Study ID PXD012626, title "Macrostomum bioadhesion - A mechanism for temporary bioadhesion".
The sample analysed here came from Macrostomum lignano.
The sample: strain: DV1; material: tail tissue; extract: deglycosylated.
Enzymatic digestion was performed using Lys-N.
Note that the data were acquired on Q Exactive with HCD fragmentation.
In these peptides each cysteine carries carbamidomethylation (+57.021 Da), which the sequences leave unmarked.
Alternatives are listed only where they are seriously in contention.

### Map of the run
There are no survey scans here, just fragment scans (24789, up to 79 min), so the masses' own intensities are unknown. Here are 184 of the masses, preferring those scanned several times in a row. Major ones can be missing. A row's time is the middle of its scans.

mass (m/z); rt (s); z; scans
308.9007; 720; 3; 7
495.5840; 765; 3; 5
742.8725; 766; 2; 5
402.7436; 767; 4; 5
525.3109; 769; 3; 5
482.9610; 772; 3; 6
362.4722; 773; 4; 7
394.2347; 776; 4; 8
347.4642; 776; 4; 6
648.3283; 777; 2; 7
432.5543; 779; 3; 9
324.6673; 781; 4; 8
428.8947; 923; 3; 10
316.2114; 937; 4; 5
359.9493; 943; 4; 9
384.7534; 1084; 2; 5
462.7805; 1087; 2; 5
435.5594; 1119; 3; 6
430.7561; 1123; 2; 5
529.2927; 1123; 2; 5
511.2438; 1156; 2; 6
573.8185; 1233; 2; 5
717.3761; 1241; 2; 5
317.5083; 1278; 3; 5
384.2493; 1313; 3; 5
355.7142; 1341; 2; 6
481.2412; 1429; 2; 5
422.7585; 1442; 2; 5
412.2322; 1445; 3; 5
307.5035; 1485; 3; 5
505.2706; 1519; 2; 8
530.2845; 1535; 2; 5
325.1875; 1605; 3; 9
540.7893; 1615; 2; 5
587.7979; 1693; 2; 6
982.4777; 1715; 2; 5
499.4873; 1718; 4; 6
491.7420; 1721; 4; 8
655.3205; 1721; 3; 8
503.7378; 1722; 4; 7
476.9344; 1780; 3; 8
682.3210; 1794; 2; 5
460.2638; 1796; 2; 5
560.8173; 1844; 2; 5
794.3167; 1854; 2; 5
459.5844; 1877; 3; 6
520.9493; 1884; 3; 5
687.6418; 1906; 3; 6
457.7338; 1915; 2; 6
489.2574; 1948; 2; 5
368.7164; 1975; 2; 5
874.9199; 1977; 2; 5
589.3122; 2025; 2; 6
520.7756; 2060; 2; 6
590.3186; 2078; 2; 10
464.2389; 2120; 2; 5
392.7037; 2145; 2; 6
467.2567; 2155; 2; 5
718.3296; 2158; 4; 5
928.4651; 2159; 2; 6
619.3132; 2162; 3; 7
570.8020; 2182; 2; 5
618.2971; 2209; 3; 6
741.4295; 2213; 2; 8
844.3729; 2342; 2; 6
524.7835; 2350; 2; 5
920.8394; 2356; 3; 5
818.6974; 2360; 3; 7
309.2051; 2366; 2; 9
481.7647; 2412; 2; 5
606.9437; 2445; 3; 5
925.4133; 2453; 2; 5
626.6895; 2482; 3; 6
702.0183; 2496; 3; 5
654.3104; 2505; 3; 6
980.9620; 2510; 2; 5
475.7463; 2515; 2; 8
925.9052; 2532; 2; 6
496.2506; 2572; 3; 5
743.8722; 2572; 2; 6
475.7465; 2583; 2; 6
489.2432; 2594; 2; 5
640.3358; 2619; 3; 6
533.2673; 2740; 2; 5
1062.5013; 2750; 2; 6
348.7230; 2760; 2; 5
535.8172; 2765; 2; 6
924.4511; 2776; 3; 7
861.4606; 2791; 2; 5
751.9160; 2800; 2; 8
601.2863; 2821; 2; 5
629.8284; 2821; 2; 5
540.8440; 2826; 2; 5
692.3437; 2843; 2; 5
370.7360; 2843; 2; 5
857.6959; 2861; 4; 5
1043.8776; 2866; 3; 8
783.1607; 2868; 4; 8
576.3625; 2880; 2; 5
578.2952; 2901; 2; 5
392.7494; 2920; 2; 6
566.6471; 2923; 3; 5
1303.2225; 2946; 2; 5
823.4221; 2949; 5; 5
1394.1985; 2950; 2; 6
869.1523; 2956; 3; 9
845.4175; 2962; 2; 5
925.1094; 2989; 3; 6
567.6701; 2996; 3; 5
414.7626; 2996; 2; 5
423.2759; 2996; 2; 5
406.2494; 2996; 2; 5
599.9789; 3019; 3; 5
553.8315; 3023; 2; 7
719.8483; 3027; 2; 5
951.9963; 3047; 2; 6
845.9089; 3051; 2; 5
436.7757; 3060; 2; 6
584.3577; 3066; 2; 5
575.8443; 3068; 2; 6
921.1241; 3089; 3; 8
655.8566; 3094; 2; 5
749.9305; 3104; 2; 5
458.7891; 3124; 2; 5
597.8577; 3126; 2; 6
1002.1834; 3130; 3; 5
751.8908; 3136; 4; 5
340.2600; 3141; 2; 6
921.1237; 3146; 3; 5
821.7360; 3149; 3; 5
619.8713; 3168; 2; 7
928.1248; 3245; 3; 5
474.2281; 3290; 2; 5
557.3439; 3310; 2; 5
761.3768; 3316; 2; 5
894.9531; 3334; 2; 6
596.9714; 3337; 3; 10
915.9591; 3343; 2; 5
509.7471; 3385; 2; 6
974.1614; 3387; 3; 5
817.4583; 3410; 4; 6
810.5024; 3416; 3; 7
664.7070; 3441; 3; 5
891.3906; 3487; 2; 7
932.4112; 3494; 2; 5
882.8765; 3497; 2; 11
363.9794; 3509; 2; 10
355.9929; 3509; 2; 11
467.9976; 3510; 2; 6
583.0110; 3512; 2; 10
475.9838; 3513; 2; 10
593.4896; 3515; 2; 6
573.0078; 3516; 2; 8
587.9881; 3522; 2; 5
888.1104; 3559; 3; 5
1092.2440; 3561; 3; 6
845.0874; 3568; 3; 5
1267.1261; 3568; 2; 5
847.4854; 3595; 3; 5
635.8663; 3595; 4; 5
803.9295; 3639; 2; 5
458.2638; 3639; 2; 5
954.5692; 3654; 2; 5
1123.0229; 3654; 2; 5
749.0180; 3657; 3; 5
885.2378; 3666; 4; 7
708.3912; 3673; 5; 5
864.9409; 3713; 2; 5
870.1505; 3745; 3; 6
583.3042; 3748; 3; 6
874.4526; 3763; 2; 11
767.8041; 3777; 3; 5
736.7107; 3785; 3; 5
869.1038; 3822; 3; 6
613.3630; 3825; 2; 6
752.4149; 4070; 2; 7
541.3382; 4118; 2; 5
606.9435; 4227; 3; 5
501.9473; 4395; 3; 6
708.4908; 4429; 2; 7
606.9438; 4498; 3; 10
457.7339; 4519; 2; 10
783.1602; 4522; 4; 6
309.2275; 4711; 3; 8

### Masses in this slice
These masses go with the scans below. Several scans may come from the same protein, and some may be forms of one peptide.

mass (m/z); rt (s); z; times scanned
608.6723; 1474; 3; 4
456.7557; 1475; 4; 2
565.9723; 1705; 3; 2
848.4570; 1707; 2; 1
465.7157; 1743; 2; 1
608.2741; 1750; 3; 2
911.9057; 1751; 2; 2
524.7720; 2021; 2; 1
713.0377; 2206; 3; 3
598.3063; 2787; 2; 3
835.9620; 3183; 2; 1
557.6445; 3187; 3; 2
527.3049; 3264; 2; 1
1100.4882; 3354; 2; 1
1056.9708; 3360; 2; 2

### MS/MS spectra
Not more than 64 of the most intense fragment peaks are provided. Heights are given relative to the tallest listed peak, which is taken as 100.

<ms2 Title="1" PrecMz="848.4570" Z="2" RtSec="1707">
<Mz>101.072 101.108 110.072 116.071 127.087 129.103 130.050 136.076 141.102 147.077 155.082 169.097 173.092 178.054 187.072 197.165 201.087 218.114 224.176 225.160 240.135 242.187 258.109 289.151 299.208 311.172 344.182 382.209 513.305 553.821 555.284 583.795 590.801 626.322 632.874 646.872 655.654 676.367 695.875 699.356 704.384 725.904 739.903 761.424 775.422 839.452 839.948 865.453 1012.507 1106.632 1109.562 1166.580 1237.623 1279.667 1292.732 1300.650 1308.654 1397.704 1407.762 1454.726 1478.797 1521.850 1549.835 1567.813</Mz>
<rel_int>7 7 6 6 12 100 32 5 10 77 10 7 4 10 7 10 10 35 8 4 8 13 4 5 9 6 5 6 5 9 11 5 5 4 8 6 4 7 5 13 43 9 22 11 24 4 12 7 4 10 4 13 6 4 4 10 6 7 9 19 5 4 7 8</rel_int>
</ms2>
Peaks accounted for:
147.077  y(1) +Q
218.114  y(2) +A
289.151  y(3) +A
1300.650  y(12)
1397.704  y(13) +P
699.356  y(13)++
1454.726  y(14) +G
1567.813  y(15) +L
242.187  b(2) +KL
299.208  b(3) +G
1106.632  b(10)
553.821  b(10)++
1292.732  b(12) +SV
646.872  b(12)++
1407.762  b(13) +D
704.384  b(13)++
1478.797  b(14) +A
739.903  b(14)++
1549.835  b(15) +A
775.422  b(15)++
130.050  y(1)-NH3
201.087  y(2)-NH3
224.176  b(2)-H2O
225.160  b(2)-NH3
695.875  b(13)-NH3++
101.108  a(1)
1521.850  a(15)
839.452  parent-H2O++
839.948  parent-NH3++
127.087  GP-CO internal
155.082  GP internal
187.072  DA internal
258.109  DAA internal
101.072  immonium Q
Best candidate: KLGPPTQRLDSVDAAQ
P(correct): 0.99
From: Protein disulfide-isomerase (A0A1I8HRX2)

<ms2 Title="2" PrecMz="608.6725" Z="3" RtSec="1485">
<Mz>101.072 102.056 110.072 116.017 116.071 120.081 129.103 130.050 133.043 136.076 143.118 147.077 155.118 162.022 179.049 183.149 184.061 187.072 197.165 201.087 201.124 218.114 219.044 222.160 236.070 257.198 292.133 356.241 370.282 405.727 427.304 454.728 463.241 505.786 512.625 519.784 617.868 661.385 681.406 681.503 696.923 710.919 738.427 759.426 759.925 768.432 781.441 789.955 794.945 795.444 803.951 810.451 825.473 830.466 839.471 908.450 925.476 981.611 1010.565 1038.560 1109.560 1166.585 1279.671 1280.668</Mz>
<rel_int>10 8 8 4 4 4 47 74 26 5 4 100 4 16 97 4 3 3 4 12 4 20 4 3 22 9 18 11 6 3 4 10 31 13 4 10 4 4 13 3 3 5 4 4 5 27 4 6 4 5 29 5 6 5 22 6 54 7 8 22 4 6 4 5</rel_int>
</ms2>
Against scan 1, the neutral mass is about 128.10 Da heavier. The peaks in common include that scan's y(1) and y(2). Moved by the same mass, divided by the ion's charge: scan 1's b(2) to 370.282 (b(3) here), b(3) to 427.304 (b(4) here), b(10)++ to 617.868 (b(11)++ here), b(12)++ to 710.919 (b(13)++ here), b(13)++ to 768.432 (b(14)++ here).
Peaks accounted for:
147.077  y(1) +Q
218.114  y(2) +A
257.198  b(2) +KK
129.103  b(2)++
370.282  b(3) +L
427.304  b(4) +G
617.868  b(11)++
661.385  b(12)++ +S
710.919  b(13)++ +V
768.432  b(14)++ +D
803.951  b(15)++ +A
839.471  b(16)++ +A
130.050  y(1)-NH3
201.087  y(2)-NH3
759.426  b(14)-H2O++
759.925  b(14)-NH3++
794.945  b(15)-H2O++
795.444  b(15)-NH3++
830.466  b(16)-H2O++
187.072  DA internal
101.072  immonium Q
Best candidate: KKLGPPTQRLDSVDAAQ
P(correct): 0.99
From: Protein disulfide-isomerase (A0A1I8HRX2)

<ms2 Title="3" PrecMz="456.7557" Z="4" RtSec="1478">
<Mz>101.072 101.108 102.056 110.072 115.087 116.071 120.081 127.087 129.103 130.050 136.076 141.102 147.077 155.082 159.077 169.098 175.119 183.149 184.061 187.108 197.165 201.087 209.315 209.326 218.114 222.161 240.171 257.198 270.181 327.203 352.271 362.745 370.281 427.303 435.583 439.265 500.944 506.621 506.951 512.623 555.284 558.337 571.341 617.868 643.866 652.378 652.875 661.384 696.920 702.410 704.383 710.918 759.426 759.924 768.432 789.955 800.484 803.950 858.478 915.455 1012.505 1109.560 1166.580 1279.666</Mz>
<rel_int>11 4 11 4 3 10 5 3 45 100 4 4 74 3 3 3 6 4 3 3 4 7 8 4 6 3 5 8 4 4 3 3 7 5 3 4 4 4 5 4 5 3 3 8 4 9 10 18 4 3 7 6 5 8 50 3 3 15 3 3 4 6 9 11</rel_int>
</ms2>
Same neutral mass as scan 2, at another charge and at about the same time. Shared peaks include scan 2's b(4), b(11)++, b(12)++, b(13)++, b(14)++, b(15)++, y(1) and y(2).
Peaks accounted for:
147.077  y(1) +Q
218.114  y(2) +A
257.198  b(2) +KK
129.103  b(2)++
370.281  b(3) +L
427.303  b(4) +G
617.868  b(11)++
661.384  b(12)++ +S
710.918  b(13)++ +V
768.432  b(14)++ +D
512.623  b(14)+++
803.950  b(15)++ +A
130.050  y(1)-NH3
201.087  y(2)-NH3
240.171  b(2)-NH3
352.271  b(3)-H2O
652.378  b(12)-H2O++
652.875  b(12)-NH3++
702.410  b(13)-NH3++
759.426  b(14)-H2O++
759.924  b(14)-NH3++
101.108  a(1)
127.087  GP-CO internal
155.082  GP internal
169.098  SV-H2O internal
187.108  SV internal
101.072  immonium Q
Best candidate: KKLGPPTQRLDSVDAAQ
P(correct): 0.99
From: Protein disulfide-isomerase (A0A1I8HRX2)

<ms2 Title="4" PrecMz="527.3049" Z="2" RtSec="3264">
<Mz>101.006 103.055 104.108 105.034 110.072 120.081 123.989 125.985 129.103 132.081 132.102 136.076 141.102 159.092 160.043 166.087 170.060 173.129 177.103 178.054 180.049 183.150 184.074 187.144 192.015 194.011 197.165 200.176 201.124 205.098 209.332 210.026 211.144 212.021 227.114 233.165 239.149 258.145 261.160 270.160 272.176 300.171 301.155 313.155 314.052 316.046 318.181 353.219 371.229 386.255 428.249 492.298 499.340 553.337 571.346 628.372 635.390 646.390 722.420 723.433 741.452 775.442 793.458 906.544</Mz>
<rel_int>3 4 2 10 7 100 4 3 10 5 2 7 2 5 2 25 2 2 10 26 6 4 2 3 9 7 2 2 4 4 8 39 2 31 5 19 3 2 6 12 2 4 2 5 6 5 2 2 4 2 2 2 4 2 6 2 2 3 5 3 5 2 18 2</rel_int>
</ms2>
Peaks accounted for:
166.087  y(1) +F
313.155  y(2) +F
258.145  b(2) +KE
371.229  b(3) +I
571.346  b(5) +TV
741.452  b(7) +IG
353.219  b(3)-H2O
553.337  b(5)-H2O
318.181  IGF internal
120.081  immonium F
Best candidate: KEITVIGFF
P(correct): 0.90
From: Protein disulfide-isomerase (A0A1I8HRX2)

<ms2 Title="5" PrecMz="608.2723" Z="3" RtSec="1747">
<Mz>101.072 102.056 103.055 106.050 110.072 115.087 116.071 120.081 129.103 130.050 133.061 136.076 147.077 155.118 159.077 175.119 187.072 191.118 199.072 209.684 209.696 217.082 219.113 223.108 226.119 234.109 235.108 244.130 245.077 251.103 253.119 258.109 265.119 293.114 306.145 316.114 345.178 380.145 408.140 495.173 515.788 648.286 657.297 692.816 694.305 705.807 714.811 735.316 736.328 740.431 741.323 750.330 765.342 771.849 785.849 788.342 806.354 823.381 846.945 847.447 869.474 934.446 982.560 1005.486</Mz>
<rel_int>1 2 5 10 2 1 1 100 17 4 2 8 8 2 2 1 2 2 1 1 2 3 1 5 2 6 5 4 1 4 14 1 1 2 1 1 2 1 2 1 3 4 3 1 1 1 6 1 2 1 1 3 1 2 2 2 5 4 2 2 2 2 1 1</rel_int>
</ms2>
Peaks accounted for:
106.050  y(1) +S
253.119  y(2) +F
244.130  b(2) +KD
345.178  b(3) +T
648.286  b(6) +TSD
735.316  b(7) +S
806.354  b(8) +A
934.446  b(9) +K
657.297  b(12)++ +SYE
714.811  b(13)++ +D
750.330  b(14)++ +A
785.849  b(15)++ +A
235.108  y(2)-H2O
306.145  y(3)-H2O
226.119  b(2)-H2O
788.342  b(8)-H2O
705.807  b(13)-H2O++
741.323  b(14)-H2O++
159.077  SA internal
187.072  DA internal
191.118  AF-CO internal
199.072  DT-H2O internal
217.082  DT internal
219.113  AF internal
223.108  SY-CO internal
245.077  ED internal
251.103  SY internal
258.109  DAA internal
265.119  YE-CO internal
293.114  YE internal
316.114  EDA internal
380.145  SYE internal
408.140  YED internal
495.173  SYED internal
102.056  immonium E
120.081  immonium F
136.076  immonium Y
Best candidate: KDTTSDSAKSYEDAAFS
P(correct): 0.99
From: Protein disulfide-isomerase (A0A1I8HRX2)

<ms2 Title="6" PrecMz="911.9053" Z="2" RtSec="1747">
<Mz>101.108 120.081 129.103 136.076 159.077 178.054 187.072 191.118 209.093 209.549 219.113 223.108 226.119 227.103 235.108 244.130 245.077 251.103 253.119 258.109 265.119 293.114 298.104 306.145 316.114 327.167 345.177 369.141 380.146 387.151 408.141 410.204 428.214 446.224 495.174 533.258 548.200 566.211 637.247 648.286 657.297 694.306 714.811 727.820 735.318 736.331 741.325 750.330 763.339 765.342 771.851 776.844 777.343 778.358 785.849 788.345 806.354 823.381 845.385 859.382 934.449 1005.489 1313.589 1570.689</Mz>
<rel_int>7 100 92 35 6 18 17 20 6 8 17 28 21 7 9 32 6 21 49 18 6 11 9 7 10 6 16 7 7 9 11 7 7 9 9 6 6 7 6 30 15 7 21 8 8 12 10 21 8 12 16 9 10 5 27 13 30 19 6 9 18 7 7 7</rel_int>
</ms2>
The same neutral mass as scan 5, at another charge and at about the same time. Shared peaks include scan 5's b(7), b(8), b(9), b(12)++, b(13)++, b(14)++, b(15)++ and y(2).
Peaks accounted for:
253.119  y(2) +FS
244.130  b(2) +KD
345.177  b(3) +T
446.224  b(4) +T
533.258  b(5) +S
648.286  b(6) +D
735.318  b(7) +S
806.354  b(8) +A
934.449  b(9) +K
1313.589  b(12) +SYE
657.297  b(12)++
714.811  b(13)++ +D
750.330  b(14)++ +A
1570.689  b(15) +A
785.849  b(15)++
859.382  b(16)++ +F
235.108  y(2)-H2O
306.145  y(3)-H2O
226.119  b(2)-H2O
227.103  b(2)-NH3
327.167  b(3)-H2O
428.214  b(4)-H2O
788.345  b(8)-H2O
741.325  b(14)-H2O++
776.844  b(15)-H2O++
777.343  b(15)-NH3++
101.108  a(1)
778.358  a(8)
159.077  SA internal
187.072  DA internal
191.118  AF-CO internal
219.113  AF internal
223.108  SY-CO internal
245.077  ED internal
251.103  SY internal
258.109  DAA internal
265.119  YE-CO internal
293.114  YE internal
298.104  EDA-H2O internal
316.114  EDA internal
380.146  SYE internal
387.151  EDAA internal
408.141  YED internal
495.174  SYED internal
120.081  immonium F
136.076  immonium Y
Best candidate: KDTTSDSAKSYEDAAFS
P(correct): 0.99
From: Protein disulfide-isomerase (A0A1I8HRX2)

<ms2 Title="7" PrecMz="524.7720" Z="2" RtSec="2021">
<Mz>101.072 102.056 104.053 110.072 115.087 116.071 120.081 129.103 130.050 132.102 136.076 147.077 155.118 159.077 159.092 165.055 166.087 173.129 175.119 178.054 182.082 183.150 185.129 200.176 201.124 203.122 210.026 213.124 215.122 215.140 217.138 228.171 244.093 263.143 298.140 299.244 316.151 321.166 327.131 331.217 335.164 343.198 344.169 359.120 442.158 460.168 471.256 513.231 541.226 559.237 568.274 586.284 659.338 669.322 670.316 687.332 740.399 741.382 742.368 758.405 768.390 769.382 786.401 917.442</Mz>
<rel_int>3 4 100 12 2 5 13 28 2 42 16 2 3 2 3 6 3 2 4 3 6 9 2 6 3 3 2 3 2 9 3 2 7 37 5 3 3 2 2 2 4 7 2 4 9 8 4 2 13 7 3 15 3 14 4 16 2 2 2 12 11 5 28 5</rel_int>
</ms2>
Peaks accounted for:
132.102  y(1) +L
263.143  y(2) +M
228.171  b(2) +KV
343.198  b(3) +D
471.256  b(4) +Q
586.284  b(5) +D
687.332  b(6) +T
344.169  b(6)++
786.401  b(7) +V
917.442  b(8) +M
568.274  b(5)-H2O
669.322  b(6)-H2O
335.164  b(6)-H2O++
768.390  b(7)-H2O
769.382  b(7)-NH3
200.176  a(2)
659.338  a(6)
758.405  a(7)
173.129  TV-CO internal
201.124  TV internal
244.093  DQ internal
298.140  DTV-H2O internal
316.151  DTV internal
359.120  DQD internal
460.168  DQDT internal
101.072  immonium Q
104.053  immonium M
Best candidate: KVDQDTVML
P(correct): 0.99
From: Protein disulfide-isomerase (A0A1I8HRX2)

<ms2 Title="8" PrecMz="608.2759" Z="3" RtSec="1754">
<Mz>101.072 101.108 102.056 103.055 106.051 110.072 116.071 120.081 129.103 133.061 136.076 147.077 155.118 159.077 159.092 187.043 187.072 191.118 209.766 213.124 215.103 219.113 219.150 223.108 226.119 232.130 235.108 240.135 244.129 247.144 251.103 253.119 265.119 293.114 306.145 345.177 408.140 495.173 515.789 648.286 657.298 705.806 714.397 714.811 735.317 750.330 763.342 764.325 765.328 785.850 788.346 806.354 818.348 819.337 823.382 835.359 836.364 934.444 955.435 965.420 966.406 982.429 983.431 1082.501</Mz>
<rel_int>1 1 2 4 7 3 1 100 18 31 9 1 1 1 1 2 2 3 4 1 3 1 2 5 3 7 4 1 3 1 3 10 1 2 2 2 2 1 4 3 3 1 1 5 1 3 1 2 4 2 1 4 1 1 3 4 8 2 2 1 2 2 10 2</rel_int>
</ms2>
The same neutral mass as scan 6, at another charge and at about the same time. Recurring here: that scan's b(7), b(8), b(9), b(12)++, b(13)++, b(14)++, b(15)++ and y(2).
Peaks accounted for:
106.051  y(1) +S
253.119  y(2) +F
244.129  b(2) +KD
345.177  b(3) +T
648.286  b(6) +TSD
735.317  b(7) +S
806.354  b(8) +A
934.444  b(9) +K
657.298  b(12)++ +SYE
714.811  b(13)++ +D
750.330  b(14)++ +A
785.850  b(15)++ +A
235.108  y(2)-H2O
306.145  y(3)-H2O
226.119  b(2)-H2O
215.103  b(4)-NH3++
788.346  b(8)-H2O
705.806  b(13)-H2O++
101.108  a(1)
159.077  SA internal
187.072  DA internal
191.118  AF-CO internal
219.113  AF internal
223.108  SY-CO internal
251.103  SY internal
265.119  YE-CO internal
293.114  YE internal
408.140  YED internal
495.173  SYED internal
102.056  immonium E
120.081  immonium F
136.076  immonium Y
Best candidate: KDTTSDSAKSYEDAAFS
P(correct): 0.90
From: Protein disulfide-isomerase (A0A1I8HRX2)

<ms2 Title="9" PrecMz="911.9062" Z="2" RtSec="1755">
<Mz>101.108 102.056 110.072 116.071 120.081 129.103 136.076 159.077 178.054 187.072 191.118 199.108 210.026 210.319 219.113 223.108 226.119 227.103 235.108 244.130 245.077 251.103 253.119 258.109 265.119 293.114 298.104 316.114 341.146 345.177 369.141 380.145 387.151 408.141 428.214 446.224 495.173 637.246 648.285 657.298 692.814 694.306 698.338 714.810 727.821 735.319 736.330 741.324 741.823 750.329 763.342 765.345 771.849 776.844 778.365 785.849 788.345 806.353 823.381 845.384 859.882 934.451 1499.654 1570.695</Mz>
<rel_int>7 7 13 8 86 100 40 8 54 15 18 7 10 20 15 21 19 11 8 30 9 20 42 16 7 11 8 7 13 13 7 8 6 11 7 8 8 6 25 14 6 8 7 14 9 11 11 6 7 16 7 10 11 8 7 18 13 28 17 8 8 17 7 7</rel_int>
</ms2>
Same precursor as scan 6 and at about the same time. The peaks in common include that scan's b(8), b(9), b(12)++, b(13)++, b(14)++, b(15), b(15)++ and y(2).
Peaks accounted for:
253.119  y(2) +FS
244.130  b(2) +KD
345.177  b(3) +T
446.224  b(4) +T
648.285  b(6) +SD
735.319  b(7) +S
806.353  b(8) +A
934.451  b(9) +K
657.298  b(12)++ +SYE
714.810  b(13)++ +D
1499.654  b(14) +A
750.329  b(14)++
1570.695  b(15) +A
785.849  b(15)++
235.108  y(2)-H2O
226.119  b(2)-H2O
227.103  b(2)-NH3
428.214  b(4)-H2O
788.345  b(8)-H2O
741.324  b(14)-H2O++
741.823  b(14)-NH3++
776.844  b(15)-H2O++
101.108  a(1)
159.077  SA internal
187.072  DA internal
191.118  AF-CO internal
219.113  AF internal
223.108  SY-CO internal
245.077  ED internal
251.103  SY internal
258.109  DAA internal
265.119  YE-CO internal
293.114  YE internal
298.104  EDA-H2O internal
316.114  EDA internal
380.145  SYE internal
387.151  EDAA internal
408.141  YED internal
495.173  SYED internal
102.056  immonium E
120.081  immonium F
136.076  immonium Y
Best candidate: KDTTSDSAKSYEDAAFS
P(correct): 0.99
From: Protein disulfide-isomerase (A0A1I8HRX2)

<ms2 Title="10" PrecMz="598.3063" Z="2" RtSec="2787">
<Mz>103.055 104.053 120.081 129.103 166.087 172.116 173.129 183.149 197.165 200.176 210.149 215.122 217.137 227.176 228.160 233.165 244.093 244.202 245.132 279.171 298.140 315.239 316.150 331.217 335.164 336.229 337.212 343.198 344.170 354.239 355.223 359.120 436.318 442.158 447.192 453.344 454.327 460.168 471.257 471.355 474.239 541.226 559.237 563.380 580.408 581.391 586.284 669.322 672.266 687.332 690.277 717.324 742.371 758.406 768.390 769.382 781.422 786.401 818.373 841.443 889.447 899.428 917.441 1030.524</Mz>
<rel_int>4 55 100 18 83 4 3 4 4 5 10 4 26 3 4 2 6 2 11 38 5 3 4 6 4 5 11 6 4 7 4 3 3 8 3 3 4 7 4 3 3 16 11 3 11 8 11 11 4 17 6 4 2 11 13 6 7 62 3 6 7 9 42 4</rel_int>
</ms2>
Compared with scan 7, this peptide measures about 147.07 Da heavier. The peaks in common include that scan's b(3), b(4), b(5), b(6), b(6)++, b(7) and b(8). Moved by the same mass: scan 7's y(1) to 279.171 (y(2) here).
Peaks accounted for:
166.087  y(1) +F
279.171  y(2) +L
343.198  b(3) +KVD
471.257  b(4) +Q
586.284  b(5) +D
687.332  b(6) +T
344.170  b(6)++
786.401  b(7) +V
917.441  b(8) +M
1030.524  b(9) +L
669.322  b(6)-H2O
335.164  b(6)-H2O++
768.390  b(7)-H2O
899.428  b(8)-H2O
200.176  a(2)
758.406  a(7)
889.447  a(8)
217.137  ML-CO internal
244.093  DQ internal
245.132  ML internal
298.140  DTV-H2O internal
316.150  DTV internal
359.120  DQD internal
447.192  DTVM internal
460.168  DQDT internal
104.053  immonium M
120.081  immonium F
Best candidate: KVDQDTVMLF
P(correct): 0.99
From: Protein disulfide-isomerase (A0A1I8HRX2)

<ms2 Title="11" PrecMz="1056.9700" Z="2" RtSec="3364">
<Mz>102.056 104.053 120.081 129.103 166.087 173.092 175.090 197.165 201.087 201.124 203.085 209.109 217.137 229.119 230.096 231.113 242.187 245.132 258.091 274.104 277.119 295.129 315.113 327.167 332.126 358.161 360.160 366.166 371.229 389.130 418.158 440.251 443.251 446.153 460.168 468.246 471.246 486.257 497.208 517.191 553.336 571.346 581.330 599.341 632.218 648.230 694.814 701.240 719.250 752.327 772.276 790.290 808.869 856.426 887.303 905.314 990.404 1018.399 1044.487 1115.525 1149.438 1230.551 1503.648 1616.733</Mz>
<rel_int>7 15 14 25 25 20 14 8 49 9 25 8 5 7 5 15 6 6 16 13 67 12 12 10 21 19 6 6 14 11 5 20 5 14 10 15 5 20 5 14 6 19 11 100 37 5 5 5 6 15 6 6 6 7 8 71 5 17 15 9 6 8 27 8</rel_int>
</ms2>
Peaks accounted for:
166.087  y(1) +F
295.129  y(2) +E
366.166  y(3) +A
497.208  y(4) +M
242.187  b(2) +KL
371.229  b(3) +E
486.257  b(4) +D
599.341  b(5) +I
856.426  b(7) +PC
1044.487  b(9) +GM
1115.525  b(10) +A
1230.551  b(11) +D
694.814  b(13)++ +SA
1503.648  b(14) +D
752.327  b(14)++
1616.733  b(15) +I
808.869  b(15)++
277.119  y(2)-H2O
468.246  b(4)-H2O
581.330  b(5)-H2O
571.346  a(5)
173.092  AE-CO internal
175.090  MA-CO internal
201.087  AE internal
201.124  DI-CO internal
203.085  MA internal
217.137  IM-CO internal
229.119  DI internal
230.096  PC-CO internal
245.132  IM internal
258.091  PC internal
274.104  ADS internal
315.113  PCG internal
332.126  MAE internal
358.161  LED internal
360.160  DIM internal
389.130  DSAD internal
446.153  PCGM internal
471.246  LEDI internal
517.191  PCGMA internal
632.218  PCGMAD internal
102.056  immonium E
104.053  immonium M
120.081  immonium F
Best candidate: KLEDIPCGMADSADIMAEF
P(correct): 0.99
From: Protein disulfide-isomerase (A0A1I8HRX2)

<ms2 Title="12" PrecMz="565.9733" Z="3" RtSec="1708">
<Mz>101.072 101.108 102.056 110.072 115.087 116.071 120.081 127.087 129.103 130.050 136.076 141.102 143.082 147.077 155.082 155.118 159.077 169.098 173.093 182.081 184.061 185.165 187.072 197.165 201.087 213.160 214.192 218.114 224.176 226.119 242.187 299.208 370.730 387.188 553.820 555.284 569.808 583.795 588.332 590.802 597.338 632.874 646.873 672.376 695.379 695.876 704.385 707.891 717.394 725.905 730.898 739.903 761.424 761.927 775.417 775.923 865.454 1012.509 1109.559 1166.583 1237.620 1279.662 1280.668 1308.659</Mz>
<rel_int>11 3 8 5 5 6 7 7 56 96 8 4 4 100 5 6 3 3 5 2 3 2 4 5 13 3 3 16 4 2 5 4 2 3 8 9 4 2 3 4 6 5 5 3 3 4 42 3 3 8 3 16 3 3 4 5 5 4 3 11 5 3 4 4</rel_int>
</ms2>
The same neutral mass as scan 1, at another charge and at about the same time. Recurring here: scan 1's b(3), b(10)++, b(12)++, b(13)++, b(14)++, b(15)++, y(1) and y(2).
Peaks accounted for:
147.077  y(1) +Q
218.114  y(2) +A
242.187  b(2) +KL
299.208  b(3) +G
553.820  b(10)++
597.338  b(11)++ +S
646.873  b(12)++ +V
704.385  b(13)++ +D
739.903  b(14)++ +A
775.417  b(15)++ +A
130.050  y(1)-NH3
201.087  y(2)-NH3
224.176  b(2)-H2O
141.102  b(3)-H2O++
588.332  b(11)-H2O++
695.379  b(13)-H2O++
695.876  b(13)-NH3++
730.898  b(14)-H2O++
101.108  a(1)
214.192  a(2)
115.087  AA-CO internal
127.087  GP-CO internal
143.082  AA internal
155.082  GP internal
159.077  DA-CO internal
187.072  DA internal
101.072  immonium Q
775.923  b(15)++ M+1
Best candidate: KLGPPTQRLDSVDAAQ
P(correct): 0.99
From: Protein disulfide-isomerase (A0A1I8HRX2)

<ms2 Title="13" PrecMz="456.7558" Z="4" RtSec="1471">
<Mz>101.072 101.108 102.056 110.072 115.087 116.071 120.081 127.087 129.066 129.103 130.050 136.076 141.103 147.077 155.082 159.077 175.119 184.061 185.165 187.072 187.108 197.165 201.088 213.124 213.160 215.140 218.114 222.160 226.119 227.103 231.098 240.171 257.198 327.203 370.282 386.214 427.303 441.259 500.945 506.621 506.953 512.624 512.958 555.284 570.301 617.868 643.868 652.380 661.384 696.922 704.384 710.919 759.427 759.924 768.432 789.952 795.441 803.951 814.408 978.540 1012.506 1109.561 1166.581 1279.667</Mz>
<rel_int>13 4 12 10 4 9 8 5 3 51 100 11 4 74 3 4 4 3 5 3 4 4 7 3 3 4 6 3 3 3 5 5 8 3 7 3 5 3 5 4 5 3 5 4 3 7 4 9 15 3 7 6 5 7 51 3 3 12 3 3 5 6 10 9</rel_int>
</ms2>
Same precursor as scan 3 and at about the same time. The peaks in common include scan 3's b(11)++, b(12)++, b(13)++, b(14)++, b(14)+++, b(15)++, y(1) and y(2).
Peaks accounted for:
147.077  y(1) +Q
218.114  y(2) +A
257.198  b(2) +KK
129.103  b(2)++
370.282  b(3) +L
427.303  b(4) +G
617.868  b(11)++
661.384  b(12)++ +S
441.259  b(12)+++
710.919  b(13)++ +V
768.432  b(14)++ +D
512.624  b(14)+++
803.951  b(15)++ +A
129.066  y(1)-H2O
130.050  y(1)-NH3
201.088  y(2)-NH3
240.171  b(2)-NH3
652.380  b(12)-H2O++
759.427  b(14)-H2O++
759.924  b(14)-NH3++
795.441  b(15)-NH3++
101.108  a(1)
127.087  GP-CO internal
155.082  GP internal
159.077  DA-CO internal
187.072  DA internal
187.108  SV internal
386.214  TQR internal
101.072  immonium Q
512.958  b(14)+++ M+1
Best candidate: KKLGPPTQRLDSVDAAQ
P(correct): 0.99
From: Protein disulfide-isomerase (A0A1I8HRX2)

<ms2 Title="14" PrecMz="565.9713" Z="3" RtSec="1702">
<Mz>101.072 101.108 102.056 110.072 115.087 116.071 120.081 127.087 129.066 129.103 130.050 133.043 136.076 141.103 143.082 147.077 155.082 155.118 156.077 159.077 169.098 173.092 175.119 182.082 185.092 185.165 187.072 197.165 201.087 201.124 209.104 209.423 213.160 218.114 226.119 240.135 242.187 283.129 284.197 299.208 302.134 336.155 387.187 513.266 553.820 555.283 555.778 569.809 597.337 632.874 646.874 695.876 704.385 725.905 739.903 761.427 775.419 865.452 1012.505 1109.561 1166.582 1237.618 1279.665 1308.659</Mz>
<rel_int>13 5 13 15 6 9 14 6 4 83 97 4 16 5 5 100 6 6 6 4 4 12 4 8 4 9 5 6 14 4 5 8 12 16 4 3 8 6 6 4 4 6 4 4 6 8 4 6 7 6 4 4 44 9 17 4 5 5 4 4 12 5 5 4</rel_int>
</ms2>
The same precursor as scan 12 and at about the same time. Shared peaks include scan 12's b(10)++, b(11)++, b(12)++, b(13)++, b(14)++, b(15)++, y(1) and y(2).
Peaks accounted for:
147.077  y(1) +Q
218.114  y(2) +A
242.187  b(2) +KL
299.208  b(3) +G
553.820  b(10)++
597.337  b(11)++ +S
646.874  b(12)++ +V
704.385  b(13)++ +D
739.903  b(14)++ +A
775.419  b(15)++ +A
129.066  y(1)-H2O
130.050  y(1)-NH3
201.087  y(2)-NH3
141.103  b(3)-H2O++
695.876  b(13)-NH3++
101.108  a(1)
115.087  AA-CO internal
127.087  GP-CO internal
143.082  AA internal
155.082  GP internal
159.077  DA-CO internal
187.072  DA internal
302.134  DSV internal
101.072  immonium Q
Best candidate: KLGPPTQRLDSVDAAQ
P(correct): 0.99
From: Protein disulfide-isomerase (A0A1I8HRX2)

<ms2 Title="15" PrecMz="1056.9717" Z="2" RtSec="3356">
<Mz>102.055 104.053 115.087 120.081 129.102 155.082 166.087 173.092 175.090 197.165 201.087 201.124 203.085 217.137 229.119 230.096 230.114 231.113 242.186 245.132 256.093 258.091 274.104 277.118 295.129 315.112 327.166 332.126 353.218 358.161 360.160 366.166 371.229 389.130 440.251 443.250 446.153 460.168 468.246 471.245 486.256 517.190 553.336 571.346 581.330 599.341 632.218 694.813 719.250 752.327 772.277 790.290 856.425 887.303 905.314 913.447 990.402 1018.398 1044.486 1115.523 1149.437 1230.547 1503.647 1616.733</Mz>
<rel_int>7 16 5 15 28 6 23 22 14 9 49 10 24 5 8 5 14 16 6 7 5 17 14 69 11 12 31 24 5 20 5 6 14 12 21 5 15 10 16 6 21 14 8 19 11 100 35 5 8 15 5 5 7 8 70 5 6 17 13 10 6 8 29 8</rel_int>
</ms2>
Same precursor as scan 11 and at about the same time. The peaks in common include scan 11's b(11), b(13)++, b(14), b(14)++, b(15), y(1), y(2) and y(3).
Peaks accounted for:
166.087  y(1) +F
295.129  y(2) +E
366.166  y(3) +A
242.186  b(2) +KL
371.229  b(3) +E
486.256  b(4) +D
599.341  b(5) +I
856.425  b(7) +PC
913.447  b(8) +G
1044.486  b(9) +M
1115.523  b(10) +A
1230.547  b(11) +D
694.813  b(13)++ +SA
1503.647  b(14) +D
752.327  b(14)++
1616.733  b(15) +I
277.118  y(2)-H2O
353.218  b(3)-H2O
468.246  b(4)-H2O
581.330  b(5)-H2O
571.346  a(5)
256.093  ADS-H2O internal
274.104  ADS internal
315.112  PCG internal
332.126  MAE internal
358.161  LED internal
360.160  DIM internal
389.130  DSAD internal
446.153  PCGM internal
471.245  LEDI internal
517.190  PCGMA internal
632.218  PCGMAD internal
102.055  immonium E
104.053  immonium M
120.081  immonium F
Best candidate: KLEDIPCGMADSADIMAEF
P(correct): 0.99
From: Protein disulfide-isomerase (A0A1I8HRX2)

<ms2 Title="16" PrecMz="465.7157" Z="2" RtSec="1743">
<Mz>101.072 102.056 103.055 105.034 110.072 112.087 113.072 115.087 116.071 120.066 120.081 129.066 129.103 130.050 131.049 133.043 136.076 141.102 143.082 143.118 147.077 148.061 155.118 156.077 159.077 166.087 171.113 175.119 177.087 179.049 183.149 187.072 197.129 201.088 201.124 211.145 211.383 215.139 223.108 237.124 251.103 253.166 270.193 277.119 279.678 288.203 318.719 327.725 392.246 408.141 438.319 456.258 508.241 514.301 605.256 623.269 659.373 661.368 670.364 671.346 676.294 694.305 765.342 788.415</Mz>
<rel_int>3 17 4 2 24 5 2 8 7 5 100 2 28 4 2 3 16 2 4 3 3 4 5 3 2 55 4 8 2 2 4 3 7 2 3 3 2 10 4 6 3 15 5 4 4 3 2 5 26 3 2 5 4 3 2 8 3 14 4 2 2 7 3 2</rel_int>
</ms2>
Peaks accounted for:
166.087  y(1) +F
237.124  y(2) +A
508.241  b(4)
623.269  b(5) +D
694.305  b(6) +A
765.342  b(7) +A
605.256  b(5)-H2O
676.294  b(6)-H2O
115.087  AA-CO internal
143.082  AA internal
159.077  DA-CO internal
187.072  DA internal
223.108  SY-CO internal
251.103  SY internal
408.141  YED internal
102.056  immonium E
120.081  immonium F
136.076  immonium Y
Best candidate: KSYEDAAF
P(correct): 0.98
From: Protein disulfide-isomerase (A0A1I8HRX2)

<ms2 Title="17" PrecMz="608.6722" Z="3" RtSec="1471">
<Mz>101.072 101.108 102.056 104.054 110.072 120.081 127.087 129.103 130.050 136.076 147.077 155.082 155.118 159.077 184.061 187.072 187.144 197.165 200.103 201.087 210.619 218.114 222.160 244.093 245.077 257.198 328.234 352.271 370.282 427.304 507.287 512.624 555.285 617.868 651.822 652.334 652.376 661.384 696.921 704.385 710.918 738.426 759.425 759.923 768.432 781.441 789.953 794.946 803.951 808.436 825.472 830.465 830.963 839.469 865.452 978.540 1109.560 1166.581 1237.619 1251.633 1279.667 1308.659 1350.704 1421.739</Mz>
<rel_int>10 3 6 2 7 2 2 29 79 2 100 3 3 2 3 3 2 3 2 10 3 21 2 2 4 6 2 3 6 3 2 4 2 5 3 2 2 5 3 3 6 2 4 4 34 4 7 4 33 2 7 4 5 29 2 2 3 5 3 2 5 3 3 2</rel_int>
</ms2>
The same neutral mass as scan 13, in a different charge state and at about the same time. Shared peaks include that scan's b(4), b(11)++, b(12)++, b(13)++, b(14)++, b(15)++, y(1) and y(2).
Peaks accounted for:
147.077  y(1) +Q
218.114  y(2) +A
257.198  b(2) +KK
129.103  b(2)++
370.282  b(3) +L
427.304  b(4) +G
617.868  b(11)++
661.384  b(12)++ +S
710.918  b(13)++ +V
768.432  b(14)++ +D
803.951  b(15)++ +A
839.469  b(16)++ +A
130.050  y(1)-NH3
200.103  y(2)-H2O
201.087  y(2)-NH3
352.271  b(3)-H2O
652.376  b(12)-H2O++
759.425  b(14)-H2O++
759.923  b(14)-NH3++
794.946  b(15)-H2O++
830.465  b(16)-H2O++
830.963  b(16)-NH3++
101.108  a(1)
127.087  GP-CO internal
155.082  GP internal
159.077  DA-CO internal
187.072  DA internal
101.072  immonium Q
Best candidate: KKLGPPTQRLDSVDAAQ
P(correct): 0.99
From: Protein disulfide-isomerase (A0A1I8HRX2)

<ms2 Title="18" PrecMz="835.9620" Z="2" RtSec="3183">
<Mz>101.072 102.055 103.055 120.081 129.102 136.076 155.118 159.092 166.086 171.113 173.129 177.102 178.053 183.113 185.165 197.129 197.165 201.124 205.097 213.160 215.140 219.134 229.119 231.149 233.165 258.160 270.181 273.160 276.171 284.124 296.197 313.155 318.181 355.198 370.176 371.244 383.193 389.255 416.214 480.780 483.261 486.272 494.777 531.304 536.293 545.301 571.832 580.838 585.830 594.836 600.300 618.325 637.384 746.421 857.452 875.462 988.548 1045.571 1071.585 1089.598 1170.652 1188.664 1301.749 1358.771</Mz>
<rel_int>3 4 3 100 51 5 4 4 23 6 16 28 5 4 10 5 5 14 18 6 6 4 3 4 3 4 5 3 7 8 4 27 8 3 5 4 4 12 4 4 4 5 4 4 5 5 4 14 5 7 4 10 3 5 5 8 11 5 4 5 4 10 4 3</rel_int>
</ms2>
Compared with scan 4, this peptide measures about 617.31 Da heavier. Shared peaks include that scan's y(1) and y(2). Shifted by that mass: that scan's b(2) to 875.462 (b(7) here), b(3) to 988.548 (b(8) here), b(5) to 1188.664 (b(10) here), b(7) to 1358.771 (b(12) here).
Peaks accounted for:
166.086  y(1) +F
313.155  y(2) +F
370.176  y(3) +G
483.261  y(4) +I
276.171  b(2) +KF
389.255  b(3) +I
618.325  b(5) +ND
746.421  b(6) +K
875.462  b(7) +E
988.548  b(8) +I
494.777  b(8)++
1089.598  b(9) +T
545.301  b(9)++
1188.664  b(10) +V
594.836  b(10)++
1301.749  b(11) +I
1358.771  b(12) +G
258.160  b(2)-H2O
371.244  b(3)-H2O
486.272  b(4)-NH3
857.452  b(7)-H2O
1071.585  b(9)-H2O
536.293  b(9)-H2O++
1170.652  b(10)-H2O
585.830  b(10)-H2O++
171.113  IG internal
173.129  TV-CO internal
177.102  GF-CO internal
183.113  TV-H2O internal
185.165  VI-CO internal
197.129  IT-H2O internal
201.124  TV internal
205.097  GF internal
213.160  VI internal
215.140  IT internal
270.181  VIG internal
318.181  IGF internal
102.055  immonium E
120.081  immonium F
Best candidate: KFINDKEITVIGFF
P(correct): 0.99
From: Protein disulfide-isomerase (A0A1I8HRX2)

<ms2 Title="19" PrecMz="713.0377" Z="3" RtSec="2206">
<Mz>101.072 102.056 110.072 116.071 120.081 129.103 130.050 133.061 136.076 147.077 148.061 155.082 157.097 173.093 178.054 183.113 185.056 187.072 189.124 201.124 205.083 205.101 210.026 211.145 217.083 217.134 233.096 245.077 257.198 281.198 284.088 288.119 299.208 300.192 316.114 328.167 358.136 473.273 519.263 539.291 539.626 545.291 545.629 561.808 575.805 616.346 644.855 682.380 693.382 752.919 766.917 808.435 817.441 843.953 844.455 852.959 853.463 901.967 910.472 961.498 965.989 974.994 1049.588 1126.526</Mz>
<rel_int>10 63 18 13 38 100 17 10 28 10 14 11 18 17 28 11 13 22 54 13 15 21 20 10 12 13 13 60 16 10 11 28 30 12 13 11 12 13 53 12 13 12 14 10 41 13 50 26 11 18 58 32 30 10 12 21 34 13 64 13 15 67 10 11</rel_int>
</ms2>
Peaks accounted for:
189.124  y(2) +VA
257.198  b(2) +KK
129.103  b(2)++
473.273  b(4) +TD
616.346  b(11)++
644.855  b(12)++ +G
693.382  b(13)++ +P
766.917  b(14)++ +F
817.441  b(15)++ +T
852.959  b(16)++ +A
910.472  b(17)++ +D
974.994  b(18)++ +E
808.435  b(15)-H2O++
843.953  b(16)-H2O++
901.967  b(17)-NH3++
965.989  b(18)-H2O++
155.082  GP internal
173.093  TA internal
187.072  AD internal
211.145  IP internal
217.083  TD internal
245.077  DE internal
288.119  TAD internal
316.114  ADE internal
102.056  immonium E
120.081  immonium F
136.076  immonium Y
844.455  b(16)-H2O++ M+1
853.463  b(16)++ M+1
Best candidate: KKTDGARIPYTGPFTADEVA
P(correct): 0.99
From: Protein disulfide-isomerase (A0A1I8HRX2)

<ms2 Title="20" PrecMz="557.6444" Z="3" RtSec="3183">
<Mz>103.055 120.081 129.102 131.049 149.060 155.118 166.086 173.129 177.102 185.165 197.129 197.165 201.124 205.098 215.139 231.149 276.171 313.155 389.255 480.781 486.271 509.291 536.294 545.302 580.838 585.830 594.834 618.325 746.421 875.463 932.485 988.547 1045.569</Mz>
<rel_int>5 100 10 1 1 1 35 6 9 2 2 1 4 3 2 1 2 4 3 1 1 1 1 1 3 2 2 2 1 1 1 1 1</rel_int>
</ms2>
Same neutral mass as scan 18, in a different charge state and at about the same time. Recurring here: scan 18's b(5), b(6), b(7), b(8), b(9)++, b(10)++, y(1) and y(2).
Peaks accounted for:
166.086  y(1) +F
313.155  y(2) +F
276.171  b(2) +KF
389.255  b(3) +I
618.325  b(5) +ND
746.421  b(6) +K
875.463  b(7) +E
988.547  b(8) +I
545.302  b(9)++ +T
594.834  b(10)++ +V
486.271  b(4)-NH3
536.294  b(9)-H2O++
585.830  b(10)-H2O++
173.129  TV-CO internal
177.102  GF-CO internal
197.129  IT-H2O internal
201.124  TV internal
205.098  GF internal
215.139  IT internal
120.081  immonium F
Best candidate: KFINDKEITVIGFF
P(correct): 0.99
From: Protein disulfide-isomerase (A0A1I8HRX2)

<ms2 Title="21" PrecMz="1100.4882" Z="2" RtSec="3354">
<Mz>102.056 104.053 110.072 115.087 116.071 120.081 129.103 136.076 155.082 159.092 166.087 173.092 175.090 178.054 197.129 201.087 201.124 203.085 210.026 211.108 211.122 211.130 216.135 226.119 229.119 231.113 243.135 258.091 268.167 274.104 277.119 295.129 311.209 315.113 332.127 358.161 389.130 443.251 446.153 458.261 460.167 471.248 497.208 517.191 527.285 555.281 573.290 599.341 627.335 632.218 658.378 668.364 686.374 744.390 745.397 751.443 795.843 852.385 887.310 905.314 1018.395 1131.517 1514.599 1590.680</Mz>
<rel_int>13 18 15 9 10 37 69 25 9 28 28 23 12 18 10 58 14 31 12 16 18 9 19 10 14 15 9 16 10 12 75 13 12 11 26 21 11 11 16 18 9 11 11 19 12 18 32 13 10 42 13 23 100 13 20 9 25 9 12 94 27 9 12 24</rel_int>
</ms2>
Relative to scan 15, this peptide measures about 87.03 Da heavier. The peaks in common include scan 15's y(1) and y(2). Shifted by that mass: that scan's b(3) to 458.261 (b(4) here), b(4) to 573.290 (b(5) here), b(5) to 686.374 (b(6) here), b(9) to 1131.517 (b(10) here), b(14) to 1590.680 (b(15) here).
Peaks accounted for:
166.087  y(1) +F
295.129  y(2) +E
497.208  y(4) +MA
1514.599  y(14)
216.135  b(2) +SK
458.261  b(4) +LE
573.290  b(5) +D
686.374  b(6) +I
1131.517  b(10)
1590.680  b(15)
795.843  b(15)++
852.385  b(16)++ +I
277.119  y(2)-H2O
311.209  b(3)-H2O
555.281  b(5)-H2O
668.364  b(6)-H2O
658.378  a(6)
274.104  ADS internal
315.113  PCG internal
332.127  MAE internal
358.161  LED internal
389.130  DSAD internal
446.153  PCGM internal
471.248  LEDI internal
517.191  PCGMA internal
632.218  PCGMAD internal
102.056  immonium E
104.053  immonium M
120.081  immonium F
Best candidate: SKLEDIPCGMADSADIMAEF
P(correct): 0.90
From: Protein disulfide-isomerase (A0A1I8HRX2)

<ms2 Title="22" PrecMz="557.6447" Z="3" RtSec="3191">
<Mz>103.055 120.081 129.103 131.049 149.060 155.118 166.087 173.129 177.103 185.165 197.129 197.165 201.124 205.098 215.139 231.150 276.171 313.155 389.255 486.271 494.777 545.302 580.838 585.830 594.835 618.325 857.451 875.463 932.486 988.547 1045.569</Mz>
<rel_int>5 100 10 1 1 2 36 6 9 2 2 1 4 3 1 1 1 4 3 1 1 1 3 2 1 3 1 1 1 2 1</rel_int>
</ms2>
The same precursor as scan 20 and at about the same time. Recurring here: scan 20's b(3), b(5), b(7), b(8), b(9)++, b(10)++, y(1) and y(2).
Peaks accounted for:
166.087  y(1) +F
313.155  y(2) +F
276.171  b(2) +KF
389.255  b(3) +I
618.325  b(5) +ND
875.463  b(7) +KE
988.547  b(8) +I
494.777  b(8)++
545.302  b(9)++ +T
594.835  b(10)++ +V
486.271  b(4)-NH3
857.451  b(7)-H2O
585.830  b(10)-H2O++
173.129  TV-CO internal
177.103  GF-CO internal
197.129  IT-H2O internal
201.124  TV internal
205.098  GF internal
215.139  IT internal
120.081  immonium F
Best candidate: KFINDKEITVIGFF
P(correct): 0.99
From: Protein disulfide-isomerase (A0A1I8HRX2)

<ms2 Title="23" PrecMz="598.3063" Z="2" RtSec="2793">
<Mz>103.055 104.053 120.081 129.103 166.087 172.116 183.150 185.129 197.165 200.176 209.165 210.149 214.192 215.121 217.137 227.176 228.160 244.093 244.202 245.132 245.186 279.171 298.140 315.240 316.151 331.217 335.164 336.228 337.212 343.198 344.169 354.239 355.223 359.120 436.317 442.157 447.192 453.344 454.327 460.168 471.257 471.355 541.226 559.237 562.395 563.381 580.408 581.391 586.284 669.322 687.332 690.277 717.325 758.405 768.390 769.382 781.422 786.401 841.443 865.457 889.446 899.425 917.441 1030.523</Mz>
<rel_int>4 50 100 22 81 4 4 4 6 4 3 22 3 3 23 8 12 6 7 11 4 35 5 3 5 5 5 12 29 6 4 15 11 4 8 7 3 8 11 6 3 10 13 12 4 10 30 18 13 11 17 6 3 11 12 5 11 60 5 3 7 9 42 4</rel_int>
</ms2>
The same precursor as scan 10 and at about the same time. The peaks in common include scan 10's b(5), b(6), b(6)++, b(7), b(8), b(9), y(1) and y(2).
Peaks accounted for:
166.087  y(1) +F
279.171  y(2) +L
343.198  b(3) +KVD
471.257  b(4) +Q
586.284  b(5) +D
687.332  b(6) +T
344.169  b(6)++
786.401  b(7) +V
917.441  b(8) +M
1030.523  b(9) +L
669.322  b(6)-H2O
335.164  b(6)-H2O++
768.390  b(7)-H2O
899.425  b(8)-H2O
200.176  a(2)
758.405  a(7)
889.446  a(8)
217.137  ML-CO internal
244.093  DQ internal
245.132  ML internal
298.140  DTV-H2O internal
316.151  DTV internal
359.120  DQD internal
447.192  DTVM internal
460.168  DQDT internal
104.053  immonium M
120.081  immonium F
Best candidate: KVDQDTVMLF
P(correct): 0.99
From: Protein disulfide-isomerase (A0A1I8HRX2)

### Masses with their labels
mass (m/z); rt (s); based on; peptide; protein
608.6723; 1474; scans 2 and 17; KKLGPPTQRLDSVDAAQ; Protein disulfide-isomerase (A0A1I8HRX2)
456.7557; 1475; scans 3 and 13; KKLGPPTQRLDSVDAAQ; Protein disulfide-isomerase (A0A1I8HRX2)
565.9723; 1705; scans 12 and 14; KLGPPTQRLDSVDAAQ; Protein disulfide-isomerase (A0A1I8HRX2)
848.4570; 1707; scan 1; KLGPPTQRLDSVDAAQ; Protein disulfide-isomerase (A0A1I8HRX2)
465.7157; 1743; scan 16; KSYEDAAF; Protein disulfide-isomerase (A0A1I8HRX2)
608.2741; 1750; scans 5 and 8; KDTTSDSAKSYEDAAFS; Protein disulfide-isomerase (A0A1I8HRX2)
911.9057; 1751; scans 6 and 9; KDTTSDSAKSYEDAAFS; Protein disulfide-isomerase (A0A1I8HRX2)
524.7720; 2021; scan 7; KVDQDTVML; Protein disulfide-isomerase (A0A1I8HRX2)
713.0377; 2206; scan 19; KKTDGARIPYTGPFTADEVA; Protein disulfide-isomerase (A0A1I8HRX2)
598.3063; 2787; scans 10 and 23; KVDQDTVMLF; Protein disulfide-isomerase (A0A1I8HRX2)
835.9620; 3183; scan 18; KFINDKEITVIGFF; Protein disulfide-isomerase (A0A1I8HRX2)
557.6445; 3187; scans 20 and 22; KFINDKEITVIGFF; Protein disulfide-isomerase (A0A1I8HRX2)
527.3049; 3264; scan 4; KEITVIGFF; Protein disulfide-isomerase (A0A1I8HRX2)
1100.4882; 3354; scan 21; SKLEDIPCGMADSADIMAEF; Protein disulfide-isomerase (A0A1I8HRX2)
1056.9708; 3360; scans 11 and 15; KLEDIPCGMADSADIMAEF; Protein disulfide-isomerase (A0A1I8HRX2)

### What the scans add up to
- Scans 1, 2, 3, 4, 5, 6, 7, 8, 9, 10, 11, 12, 13, 14, 15, 16, 17, 18, 19, 20, 21, 22 and 23: 11 peptides of Protein disulfide-isomerase (A0A1I8HRX2). These scans cover residues 130-226 of its 493 residues.